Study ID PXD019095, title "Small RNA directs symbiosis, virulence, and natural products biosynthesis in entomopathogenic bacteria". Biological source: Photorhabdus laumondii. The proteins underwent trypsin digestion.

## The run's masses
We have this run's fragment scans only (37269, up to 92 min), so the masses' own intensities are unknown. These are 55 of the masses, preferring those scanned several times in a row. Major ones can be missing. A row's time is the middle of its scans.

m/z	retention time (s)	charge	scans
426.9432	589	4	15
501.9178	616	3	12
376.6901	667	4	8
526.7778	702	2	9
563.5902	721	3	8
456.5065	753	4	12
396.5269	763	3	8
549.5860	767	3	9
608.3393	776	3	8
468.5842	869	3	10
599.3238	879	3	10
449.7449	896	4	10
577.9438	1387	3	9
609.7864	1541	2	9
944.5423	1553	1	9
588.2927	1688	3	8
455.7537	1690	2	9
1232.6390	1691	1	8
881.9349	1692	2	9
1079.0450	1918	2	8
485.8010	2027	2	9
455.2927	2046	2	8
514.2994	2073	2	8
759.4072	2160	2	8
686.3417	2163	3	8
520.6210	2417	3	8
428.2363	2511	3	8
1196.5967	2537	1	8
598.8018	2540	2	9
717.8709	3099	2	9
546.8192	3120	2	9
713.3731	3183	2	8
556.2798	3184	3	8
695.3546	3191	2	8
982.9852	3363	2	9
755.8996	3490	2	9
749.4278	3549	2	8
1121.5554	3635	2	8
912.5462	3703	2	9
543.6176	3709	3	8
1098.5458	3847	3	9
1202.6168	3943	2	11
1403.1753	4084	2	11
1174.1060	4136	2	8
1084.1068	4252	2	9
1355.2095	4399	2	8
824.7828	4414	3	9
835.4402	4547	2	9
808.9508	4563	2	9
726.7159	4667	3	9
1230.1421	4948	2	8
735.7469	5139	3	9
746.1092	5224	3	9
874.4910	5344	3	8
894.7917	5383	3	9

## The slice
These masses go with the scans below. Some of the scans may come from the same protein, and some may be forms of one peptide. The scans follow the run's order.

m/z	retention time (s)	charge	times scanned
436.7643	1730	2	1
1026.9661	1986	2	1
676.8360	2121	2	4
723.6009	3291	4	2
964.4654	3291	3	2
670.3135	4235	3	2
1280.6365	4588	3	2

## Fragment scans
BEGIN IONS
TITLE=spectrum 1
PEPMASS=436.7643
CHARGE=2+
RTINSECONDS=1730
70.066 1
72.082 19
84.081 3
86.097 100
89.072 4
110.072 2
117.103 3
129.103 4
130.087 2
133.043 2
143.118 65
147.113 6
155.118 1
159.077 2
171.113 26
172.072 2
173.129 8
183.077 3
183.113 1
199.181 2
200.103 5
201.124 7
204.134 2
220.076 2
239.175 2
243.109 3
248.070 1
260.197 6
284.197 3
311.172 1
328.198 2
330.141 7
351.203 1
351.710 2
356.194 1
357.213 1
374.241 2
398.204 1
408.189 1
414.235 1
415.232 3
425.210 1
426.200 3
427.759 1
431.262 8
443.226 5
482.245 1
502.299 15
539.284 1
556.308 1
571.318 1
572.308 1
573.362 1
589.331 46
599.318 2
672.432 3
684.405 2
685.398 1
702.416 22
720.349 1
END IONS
Shortlist:
- GLLSAGNIK - 99%
Peaks accounted for: 84.081 [Imm-K-17], 86.097 [Imm-L/I], 129.103 [y(1)-18], 130.087 [y(1)-17], 143.118 [a(2)], 147.113 [y(1)], 159.077 [int(SA)], 171.113 [b(2)], 172.072 [int(GN)], 173.129 [int(LS-28)], 183.113 [int(LS-18)], 201.124 [int(LS)], 243.109 [int(AGN)], 260.197 [y(2)], 284.197 [b(3)], 330.141 [int(SAGN)], 351.710 [y(7)^2], 356.194 [int(AGNI)], 357.213 [y(3)-17], 374.241 [y(3)], 414.235 [y(4)-17], 427.759 [p-18^2], 431.262 [y(4)], 502.299 [y(5)], 571.318 [y(6)-18], 572.308 [y(6)-17], 589.331 [y(6)], 684.405 [y(7)-18], 685.398 [y(7)-18 iso1], 702.416 [y(7)]

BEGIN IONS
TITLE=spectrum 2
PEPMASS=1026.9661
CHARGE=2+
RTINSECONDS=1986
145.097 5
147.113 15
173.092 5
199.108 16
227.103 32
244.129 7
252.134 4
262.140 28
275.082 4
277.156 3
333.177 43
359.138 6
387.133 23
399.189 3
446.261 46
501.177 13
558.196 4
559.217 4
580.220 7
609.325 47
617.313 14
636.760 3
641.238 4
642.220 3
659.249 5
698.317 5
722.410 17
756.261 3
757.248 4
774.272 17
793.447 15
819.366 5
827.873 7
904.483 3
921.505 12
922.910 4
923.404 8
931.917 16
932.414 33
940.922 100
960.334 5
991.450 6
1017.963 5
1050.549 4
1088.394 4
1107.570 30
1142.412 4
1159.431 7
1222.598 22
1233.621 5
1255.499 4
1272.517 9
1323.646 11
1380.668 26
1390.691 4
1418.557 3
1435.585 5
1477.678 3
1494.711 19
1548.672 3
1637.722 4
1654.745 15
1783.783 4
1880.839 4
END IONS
Shortlist:
- ATPEC(+57.02)NGTDGEQALYLADK - 99%
Peaks accounted for: 145.097 [a(2)], 147.113 [y(1)], 173.092 [b(2)], 199.108 [int(TP)], 227.103 [int(PE)], 244.129 [y(2)-18], 252.134 [b(3)-18], 262.140 [y(2)], 275.082 [int(C(+57.02)N)], 277.156 [int(LY)], 333.177 [y(3)], 387.133 [int(PEC(+57.02))], 399.189 [b(4)], 446.261 [y(4)], 501.177 [int(PEC(+57.02)N)], 558.196 [int(PEC(+57.02)NG)], 559.217 [b(5)], 609.325 [y(5)], 659.249 [int(PEC(+57.02)NGT)], 722.410 [y(6)], 793.447 [y(7)], 819.366 [y(15)-17^2], 827.873 [y(15)^2], 904.483 [y(8)-17], 921.505 [y(8)], 931.917 [y(17)-18^2], 932.414 [y(17)-17^2], 940.922 [y(17)^2], 991.450 [y(18)^2], 1017.963 [p-18^2], 1050.549 [y(9)], 1107.570 [y(10)], 1222.598 [y(11)], 1323.646 [y(12)], 1380.668 [y(13)], 1477.678 [y(14)-17], 1494.711 [y(14)], 1637.722 [y(15)-17], 1654.745 [y(15)], 1783.783 [y(16)], 1880.839 [y(17)]

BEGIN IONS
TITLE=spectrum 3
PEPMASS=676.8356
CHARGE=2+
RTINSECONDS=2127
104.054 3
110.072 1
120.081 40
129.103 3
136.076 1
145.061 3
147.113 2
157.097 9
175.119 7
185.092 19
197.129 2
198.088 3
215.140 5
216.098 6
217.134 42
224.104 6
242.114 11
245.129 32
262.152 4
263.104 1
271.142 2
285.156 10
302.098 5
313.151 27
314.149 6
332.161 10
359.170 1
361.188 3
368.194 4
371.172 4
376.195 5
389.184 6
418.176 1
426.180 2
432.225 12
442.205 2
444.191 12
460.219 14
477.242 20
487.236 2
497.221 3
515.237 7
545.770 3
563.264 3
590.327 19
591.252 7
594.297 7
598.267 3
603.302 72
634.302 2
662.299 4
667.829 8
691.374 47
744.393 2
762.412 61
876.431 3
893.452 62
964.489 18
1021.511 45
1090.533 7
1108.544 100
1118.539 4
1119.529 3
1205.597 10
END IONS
Shortlist:
- FPSGAMATITNSR - 99%
Peaks accounted for: 104.054 [Imm-M], 120.081 [Imm-F], 145.061 [int(SG)], 157.097 [int(PS-28)], 175.119 [y(1)], 185.092 [int(PS)], 197.129 [int(TI-18)], 198.088 [int(TN-18)], 215.140 [int(TI)], 216.098 [int(TN)], 217.134 [a(2)], 224.104 [int(PSG-18)], 242.114 [int(PSG)], 245.129 [b(2)], 262.152 [y(2)], 313.151 [int(PSGA)], 314.149 [b(3)-18], 332.161 [b(3)], 359.170 [y(3)-17], 361.188 [a(4)], 371.172 [b(4)-18], 376.195 [y(3)], 389.184 [b(4)], 432.225 [a(5)], 442.205 [b(5)-18], 444.191 [int(PSGAM)], 460.219 [b(5)], 477.242 [y(4)], 545.770 [y(11)-18^2], 590.327 [y(5)], 594.297 [y(12)-18^2], 603.302 [y(12)^2], 634.302 [a(7)], 662.299 [b(7)], 667.829 [p-18^2], 691.374 [y(6)], 762.412 [y(7)], 876.431 [b(9)], 893.452 [y(8)], 964.489 [y(9)], 1021.511 [y(10)], 1090.533 [y(11)-18], 1108.544 [y(11)], 1205.597 [y(12)]

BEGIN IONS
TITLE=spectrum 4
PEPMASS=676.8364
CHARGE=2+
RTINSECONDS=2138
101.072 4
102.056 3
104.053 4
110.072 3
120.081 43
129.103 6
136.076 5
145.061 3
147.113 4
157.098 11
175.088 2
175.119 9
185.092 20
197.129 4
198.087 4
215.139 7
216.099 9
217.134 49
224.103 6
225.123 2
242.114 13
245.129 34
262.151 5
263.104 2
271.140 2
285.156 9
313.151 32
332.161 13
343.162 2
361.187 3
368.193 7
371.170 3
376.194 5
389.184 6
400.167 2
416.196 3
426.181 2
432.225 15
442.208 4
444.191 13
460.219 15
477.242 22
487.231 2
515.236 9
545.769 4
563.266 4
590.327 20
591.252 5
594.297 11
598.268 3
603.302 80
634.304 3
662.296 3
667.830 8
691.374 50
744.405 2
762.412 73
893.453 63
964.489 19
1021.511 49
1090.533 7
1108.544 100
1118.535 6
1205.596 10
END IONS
The same precursor as scan 3 and at about the same time. The peaks in common include scan 3's y(6), y(7), y(8), y(9), y(10), y(11), y(12) and y(12)^2.
Shortlist:
- FPSGAMATITNSR - 99%
Peaks accounted for: 104.053 [Imm-M], 120.081 [Imm-F], 145.061 [int(SG)], 157.098 [int(PS-28)], 175.119 [y(1)], 185.092 [int(PS)], 197.129 [int(TI-18)], 198.087 [int(TN-18)], 215.139 [int(TI)], 216.099 [int(TN)], 217.134 [a(2)], 224.103 [int(PSG-18)], 242.114 [int(PSG)], 245.129 [b(2)], 262.151 [y(2)], 313.151 [int(PSGA)], 332.161 [b(3)], 361.187 [a(4)], 371.170 [b(4)-18], 376.194 [y(3)], 389.184 [b(4)], 432.225 [a(5)], 442.208 [b(5)-18], 444.191 [int(PSGAM)], 460.219 [b(5)], 477.242 [y(4)], 515.236 [int(PSGAMA)], 545.769 [y(11)-18^2], 590.327 [y(5)], 594.297 [y(12)-18^2], 603.302 [y(12)^2], 634.304 [a(7)], 662.296 [b(7)], 667.830 [p-18^2], 691.374 [y(6)], 744.405 [y(7)-18], 762.412 [y(7)], 893.453 [y(8)], 964.489 [y(9)], 1021.511 [y(10)], 1090.533 [y(11)-18], 1108.544 [y(11)], 1205.596 [y(12)]

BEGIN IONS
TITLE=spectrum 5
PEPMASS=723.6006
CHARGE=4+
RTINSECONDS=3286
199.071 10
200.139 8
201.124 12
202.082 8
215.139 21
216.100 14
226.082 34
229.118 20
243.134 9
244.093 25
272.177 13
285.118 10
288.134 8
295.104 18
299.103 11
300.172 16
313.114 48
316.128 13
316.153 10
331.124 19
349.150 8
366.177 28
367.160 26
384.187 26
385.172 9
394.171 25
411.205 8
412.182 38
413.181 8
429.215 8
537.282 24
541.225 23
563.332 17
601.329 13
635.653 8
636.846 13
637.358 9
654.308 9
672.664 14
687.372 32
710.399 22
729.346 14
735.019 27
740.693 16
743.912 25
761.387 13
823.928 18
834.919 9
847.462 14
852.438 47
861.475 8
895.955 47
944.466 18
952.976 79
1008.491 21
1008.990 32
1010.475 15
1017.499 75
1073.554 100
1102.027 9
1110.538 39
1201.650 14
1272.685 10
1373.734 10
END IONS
Shortlist:
- ENSVELWENSGC(+57.02)LTAKPEHFFLQR - 99%
Peaks accounted for: 200.139 [int(AK)], 201.124 [int(VE-28)], 202.082 [int(NS)], 215.139 [int(LT)], 216.100 [a(2)], 226.082 [b(2)-18], 229.118 [int(VE)], 243.134 [int(EL)], 244.093 [b(2)], 272.177 [int(LW-28)], 288.134 [int(WE-28)], 300.172 [int(LW)], 313.114 [b(3)-18], 316.128 [int(WE)], 316.153 [int(SVE)], 331.124 [b(3)], 411.205 [int(ELW-18)], 412.182 [b(4)-18], 413.181 [b(4)-18 iso1], 429.215 [int(ELW)], 537.282 [y(8)^2], 541.225 [b(5)-18], 563.332 [y(4)], 601.329 [y(9)^2], 635.653 [y(16)^3], 636.846 [y(10)^2], 637.358 [y(10)^2 iso1], 654.308 [b(6)-18], 687.372 [y(11)^2], 710.399 [y(5)], 740.693 [y(18)^3], 743.912 [y(12)^2], 823.928 [y(13)^2], 847.462 [y(6)], 852.438 [y(14)^2], 895.955 [y(15)^2], 944.466 [y(16)-17^2], 952.976 [y(16)^2], 1008.491 [y(17)-18^2], 1008.990 [y(17)-17^2], 1017.499 [y(17)^2], 1073.554 [y(8)], 1102.027 [y(18)-17^2], 1110.538 [y(18)^2], 1201.650 [y(9)], 1272.685 [y(10)], 1373.734 [y(11)]

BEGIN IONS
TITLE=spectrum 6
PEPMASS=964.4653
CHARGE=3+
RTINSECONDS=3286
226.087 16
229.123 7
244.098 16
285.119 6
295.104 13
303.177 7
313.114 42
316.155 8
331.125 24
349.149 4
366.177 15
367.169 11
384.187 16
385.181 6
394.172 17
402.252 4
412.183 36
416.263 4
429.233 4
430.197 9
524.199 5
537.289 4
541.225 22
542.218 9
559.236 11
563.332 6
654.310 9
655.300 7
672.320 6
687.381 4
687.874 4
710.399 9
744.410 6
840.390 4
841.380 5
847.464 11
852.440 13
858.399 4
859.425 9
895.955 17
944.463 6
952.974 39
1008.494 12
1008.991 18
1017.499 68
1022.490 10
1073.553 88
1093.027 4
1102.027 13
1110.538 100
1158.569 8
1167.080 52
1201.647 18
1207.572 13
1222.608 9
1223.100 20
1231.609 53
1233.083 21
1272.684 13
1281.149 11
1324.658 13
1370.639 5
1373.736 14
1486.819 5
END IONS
The same neutral mass as scan 5, in a different charge state and at about the same time. The peaks in common include scan 5's y(9), y(10), y(11), y(14)^2, y(15)^2, y(16)^2, y(17)^2 and y(18)^2.
Shortlist:
- ENSVELWENSGC(+57.02)LTAKPEHFFLQR - 99%
Peaks accounted for: 226.087 [int(EN-18)], 229.123 [int(VE)], 244.098 [int(EN)], 303.177 [y(2)], 313.114 [b(3)-18], 316.155 [int(SVE)], 331.125 [b(3)], 412.183 [b(4)-18], 416.263 [y(3)], 429.233 [int(SVEL)], 430.197 [b(4)], 541.225 [b(5)-18], 559.236 [b(5)], 563.332 [y(4)], 654.310 [b(6)-18], 655.300 [b(6)-17], 672.320 [b(6)], 710.399 [y(5)], 840.390 [b(7)-18], 841.380 [b(7)-17], 847.464 [y(6)], 852.440 [y(14)^2], 858.399 [b(7)], 895.955 [y(15)^2], 944.463 [y(16)-17^2], 952.974 [y(16)^2], 1008.494 [y(17)-18^2], 1008.991 [y(17)-17^2], 1017.499 [y(17)^2], 1073.553 [y(8)], 1102.027 [y(18)-17^2], 1110.538 [y(18)^2], 1158.569 [y(19)-17^2], 1167.080 [y(19)^2], 1201.647 [y(9)], 1222.608 [y(20)-18^2], 1223.100 [y(20)-17^2], 1231.609 [y(20)^2], 1272.684 [y(10)], 1281.149 [y(21)^2], 1324.658 [y(22)^2], 1373.736 [y(11)], 1486.819 [y(12)]

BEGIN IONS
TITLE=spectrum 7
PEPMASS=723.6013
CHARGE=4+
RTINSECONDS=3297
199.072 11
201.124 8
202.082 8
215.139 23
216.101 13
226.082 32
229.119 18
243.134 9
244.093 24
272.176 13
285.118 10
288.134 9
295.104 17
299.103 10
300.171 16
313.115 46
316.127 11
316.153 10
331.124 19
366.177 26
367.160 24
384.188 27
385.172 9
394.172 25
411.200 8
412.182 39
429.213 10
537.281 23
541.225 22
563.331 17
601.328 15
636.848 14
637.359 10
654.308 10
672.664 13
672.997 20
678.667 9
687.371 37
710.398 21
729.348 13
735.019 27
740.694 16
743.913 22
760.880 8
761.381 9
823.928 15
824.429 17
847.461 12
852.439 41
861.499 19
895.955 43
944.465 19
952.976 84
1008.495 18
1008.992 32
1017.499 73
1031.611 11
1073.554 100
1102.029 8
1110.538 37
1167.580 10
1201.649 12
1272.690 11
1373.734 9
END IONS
The same neutral mass as scan 6, in a different charge state and at about the same time. The peaks in common include that scan's y(9), y(10), y(11), y(14)^2, y(15)^2, y(16)^2, y(17)^2 and y(18)^2.
Shortlist:
- ENSVELWENSGC(+57.02)LTAKPEHFFLQR - 99%
Peaks accounted for: 201.124 [int(VE-28)], 202.082 [int(NS)], 215.139 [int(LT)], 216.101 [a(2)], 226.082 [b(2)-18], 229.119 [int(VE)], 243.134 [int(EL)], 244.093 [b(2)], 272.176 [int(LW-28)], 288.134 [int(WE-28)], 300.171 [int(LW)], 313.115 [b(3)-18], 316.127 [int(WE)], 316.153 [int(SVE)], 331.124 [b(3)], 411.200 [int(ELW-18)], 412.182 [b(4)-18], 429.213 [int(ELW)], 537.281 [y(8)^2], 541.225 [b(5)-18], 563.331 [y(4)], 601.328 [y(9)^2], 636.848 [y(10)^2], 637.359 [y(10)^2 iso1], 654.308 [b(6)-18], 678.667 [y(17)^3], 687.371 [y(11)^2], 710.398 [y(5)], 740.694 [y(18)^3], 743.913 [y(12)^2], 823.928 [y(13)^2], 824.429 [y(13)^2 iso1], 847.461 [y(6)], 852.439 [y(14)^2], 895.955 [y(15)^2], 944.465 [y(16)-17^2], 952.976 [y(16)^2], 1008.495 [y(17)-18^2], 1008.992 [y(17)-17^2], 1017.499 [y(17)^2], 1073.554 [y(8)], 1102.029 [y(18)-17^2], 1110.538 [y(18)^2], 1201.649 [y(9)], 1272.690 [y(10)], 1373.734 [y(11)]

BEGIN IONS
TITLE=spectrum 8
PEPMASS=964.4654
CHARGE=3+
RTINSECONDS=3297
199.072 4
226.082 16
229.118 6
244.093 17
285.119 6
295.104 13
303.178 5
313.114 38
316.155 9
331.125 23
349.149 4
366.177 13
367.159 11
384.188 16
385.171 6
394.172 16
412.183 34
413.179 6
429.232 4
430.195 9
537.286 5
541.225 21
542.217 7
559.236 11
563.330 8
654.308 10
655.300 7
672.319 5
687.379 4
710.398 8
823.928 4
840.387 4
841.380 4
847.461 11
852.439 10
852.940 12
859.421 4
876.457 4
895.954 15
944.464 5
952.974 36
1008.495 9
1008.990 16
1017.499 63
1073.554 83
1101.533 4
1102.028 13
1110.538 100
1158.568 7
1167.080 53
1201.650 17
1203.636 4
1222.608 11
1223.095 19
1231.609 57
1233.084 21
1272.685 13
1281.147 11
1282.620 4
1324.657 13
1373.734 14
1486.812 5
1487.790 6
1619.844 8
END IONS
The same precursor as scan 6 and at about the same time. Recurring here: scan 6's y(15)^2, y(16)^2, y(17)^2, y(18)^2, y(19)^2, y(20)^2, y(21)^2 and y(22)^2.
Shortlist:
- ENSVELWENSGC(+57.02)LTAKPEHFFLQR - 99%
Peaks accounted for: 226.082 [b(2)-18], 229.118 [int(VE)], 244.093 [b(2)], 303.178 [y(2)], 313.114 [b(3)-18], 316.155 [int(SVE)], 331.125 [b(3)], 412.183 [b(4)-18], 413.179 [b(4)-18 iso1], 429.232 [int(SVEL)], 430.195 [b(4)], 537.286 [y(8)^2], 541.225 [b(5)-18], 559.236 [b(5)], 563.330 [y(4)], 654.308 [b(6)-18], 655.300 [b(6)-17], 672.319 [b(6)], 710.398 [y(5)], 823.928 [y(13)^2], 840.387 [b(7)-18], 841.380 [b(7)-17], 847.461 [y(6)], 852.439 [y(14)^2], 852.940 [y(14)^2 iso1], 895.954 [y(15)^2], 944.464 [y(16)-17^2], 952.974 [y(16)^2], 1008.495 [y(17)-18^2], 1008.990 [y(17)-17^2], 1017.499 [y(17)^2], 1073.554 [y(8)], 1101.533 [y(18)-18^2], 1102.028 [y(18)-17^2], 1110.538 [y(18)^2], 1158.568 [y(19)-17^2], 1167.080 [y(19)^2], 1201.650 [y(9)], 1223.095 [y(20)-17^2], 1231.609 [y(20)^2], 1272.685 [y(10)], 1281.147 [y(21)^2], 1324.657 [y(22)^2], 1373.734 [y(11)], 1486.812 [y(12)]

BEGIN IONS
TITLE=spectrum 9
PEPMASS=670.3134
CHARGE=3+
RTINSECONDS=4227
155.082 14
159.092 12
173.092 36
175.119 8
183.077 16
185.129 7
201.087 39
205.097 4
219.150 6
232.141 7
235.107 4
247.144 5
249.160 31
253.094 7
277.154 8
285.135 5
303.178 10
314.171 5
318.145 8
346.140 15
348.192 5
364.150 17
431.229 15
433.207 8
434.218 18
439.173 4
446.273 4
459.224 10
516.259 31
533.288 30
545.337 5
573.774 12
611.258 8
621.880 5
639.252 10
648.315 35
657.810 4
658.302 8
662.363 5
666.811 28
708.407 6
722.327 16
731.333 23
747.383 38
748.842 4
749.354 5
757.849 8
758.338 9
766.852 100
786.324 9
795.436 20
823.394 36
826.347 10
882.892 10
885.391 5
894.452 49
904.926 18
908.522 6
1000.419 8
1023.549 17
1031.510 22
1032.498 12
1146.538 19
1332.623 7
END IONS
Shortlist:
- EAYIAEWDHFVDVMAGR - 99%
Peaks accounted for: 159.092 [Imm-W], 173.092 [a(2)], 175.119 [y(1)], 183.077 [b(2)-18], 185.129 [int(IA)], 201.087 [b(2)], 219.150 [int(FV-28)], 232.141 [y(2)], 235.107 [int(AY)], 247.144 [int(FV)], 249.160 [int(YI-28)], 253.094 [int(DH)], 277.154 [int(YI)], 285.135 [int(HF)], 303.178 [y(3)], 314.171 [int(IAE)], 346.140 [b(3)-18], 348.192 [int(AYI)], 364.150 [b(3)], 434.218 [y(4)], 439.173 [int(WDH)], 459.224 [b(4)-18], 516.259 [y(9)^2], 533.288 [y(5)], 573.774 [y(10)^2], 648.315 [y(6)], 657.810 [y(11)-18^2], 658.302 [y(11)-17^2], 666.811 [y(11)^2], 722.327 [y(12)-18^2], 731.333 [y(12)^2], 747.383 [y(7)], 757.849 [y(13)-18^2], 758.338 [y(13)-17^2], 766.852 [y(13)^2], 823.394 [y(14)^2], 894.452 [y(8)], 904.926 [y(15)^2], 1031.510 [y(9)], 1032.498 [y(9) iso1], 1146.538 [y(10)], 1332.623 [y(11)]

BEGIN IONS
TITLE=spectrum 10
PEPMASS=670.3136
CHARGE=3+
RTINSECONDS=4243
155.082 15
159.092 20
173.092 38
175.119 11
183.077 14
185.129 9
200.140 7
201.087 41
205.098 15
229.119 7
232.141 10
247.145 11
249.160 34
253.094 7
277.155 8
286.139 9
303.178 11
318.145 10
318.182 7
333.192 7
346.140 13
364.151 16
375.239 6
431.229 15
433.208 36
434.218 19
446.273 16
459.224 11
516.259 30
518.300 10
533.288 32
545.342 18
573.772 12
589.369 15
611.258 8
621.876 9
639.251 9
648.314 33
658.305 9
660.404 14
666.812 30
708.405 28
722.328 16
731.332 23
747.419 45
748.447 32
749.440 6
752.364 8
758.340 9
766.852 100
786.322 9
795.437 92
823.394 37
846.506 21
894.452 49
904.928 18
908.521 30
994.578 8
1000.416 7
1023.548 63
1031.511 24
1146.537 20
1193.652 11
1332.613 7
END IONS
Same precursor as scan 9 and at about the same time. Shared peaks include that scan's y(10), y(10)^2, y(11), y(11)^2, y(12)^2, y(13)^2, y(14)^2 and y(15)^2.
Shortlist:
- EAYIAEWDHFVDVMAGR - 99%
Peaks accounted for: 159.092 [Imm-W], 173.092 [a(2)], 175.119 [y(1)], 183.077 [b(2)-18], 185.129 [int(IA)], 201.087 [b(2)], 232.141 [y(2)], 247.145 [int(FV)], 249.160 [int(YI-28)], 253.094 [int(DH)], 277.155 [int(YI)], 303.178 [y(3)], 346.140 [b(3)-18], 364.151 [b(3)], 434.218 [y(4)], 459.224 [b(4)-18], 516.259 [y(9)^2], 533.288 [y(5)], 573.772 [y(10)^2], 648.314 [y(6)], 658.305 [y(11)-17^2], 666.812 [y(11)^2], 722.328 [y(12)-18^2], 731.332 [y(12)^2], 758.340 [y(13)-17^2], 766.852 [y(13)^2], 823.394 [y(14)^2], 894.452 [y(8)], 904.928 [y(15)^2], 1031.511 [y(9)], 1146.537 [y(10)], 1332.613 [y(11)]

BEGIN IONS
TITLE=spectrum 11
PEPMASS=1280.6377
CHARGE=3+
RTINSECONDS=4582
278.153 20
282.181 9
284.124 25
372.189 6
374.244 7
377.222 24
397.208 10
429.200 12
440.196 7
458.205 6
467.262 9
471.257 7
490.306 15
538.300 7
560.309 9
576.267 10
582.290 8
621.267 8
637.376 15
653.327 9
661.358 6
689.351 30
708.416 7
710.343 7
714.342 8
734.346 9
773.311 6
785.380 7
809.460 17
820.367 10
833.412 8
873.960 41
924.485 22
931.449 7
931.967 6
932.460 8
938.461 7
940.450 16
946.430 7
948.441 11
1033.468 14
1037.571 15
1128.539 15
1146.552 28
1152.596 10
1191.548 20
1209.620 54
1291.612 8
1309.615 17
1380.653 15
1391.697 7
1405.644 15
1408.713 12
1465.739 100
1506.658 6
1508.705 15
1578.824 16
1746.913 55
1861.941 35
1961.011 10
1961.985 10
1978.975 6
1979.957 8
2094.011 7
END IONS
Shortlist:
- FIIGEEPC(+57.02)SIYAQGSNLVDPAIGQAGDIDTAFIVMK - 99%
Peaks accounted for: 278.153 [y(2)], 282.181 [int(PAI)], 284.124 [int(DPA)], 372.189 [int(GSNL)], 374.244 [b(3)], 377.222 [y(3)], 397.208 [int(DPAI)], 429.200 [int(IGEE)], 458.205 [int(PC(+57.02)SI)], 467.262 [int(PAIGQ)], 490.306 [y(4)], 538.300 [int(PAIGQA)], 560.309 [b(5)], 621.267 [int(PC(+57.02)SIY)], 637.376 [y(5)], 661.358 [a(6)], 689.351 [b(6)], 708.416 [y(6)], 809.460 [y(7)], 873.960 [y(17)^2], 924.485 [y(8)], 946.430 [b(8)], 1033.468 [b(9)], 1037.571 [y(9)], 1128.539 [b(10)-18], 1146.552 [b(10)], 1152.596 [y(10)], 1209.620 [y(11)], 1291.612 [b(11)-18], 1309.615 [b(11)], 1380.653 [b(12)], 1391.697 [y(13)-17], 1408.713 [y(13)], 1465.739 [y(14)], 1508.705 [b(13)], 1578.824 [y(15)], 1746.913 [y(17)], 1861.941 [y(18)], 1961.011 [y(19)], 1961.985 [y(19) iso1], 1978.975 [b(18)], 1979.957 [b(18) iso1]

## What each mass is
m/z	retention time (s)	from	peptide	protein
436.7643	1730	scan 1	GLLSAGNIK	iolG
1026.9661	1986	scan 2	ATPEC(+57.02)NGTDGEQALYLADK	iolG
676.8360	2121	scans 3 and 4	FPSGAMATITNSR	iolG
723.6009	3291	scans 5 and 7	ENSVELWENSGC(+57.02)LTAKPEHFFLQR	iolG
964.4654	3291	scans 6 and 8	ENSVELWENSGC(+57.02)LTAKPEHFFLQR	iolG
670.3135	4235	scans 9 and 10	EAYIAEWDHFVDVMAGR	iolG
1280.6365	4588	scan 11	FIIGEEPC(+57.02)SIYAQGSNLVDPAIGQAGDIDTAFIVMK	iolG

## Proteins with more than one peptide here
- Scans 1, 2, 3, 4, 5, 6, 7, 8, 9, 10 and 11: 6 peptides of Inositol 2-dehydrogenase (iolG, A0A6L9JH77). These scans cover residues 180-228, 245-277 and 280-315 of its 328 residues.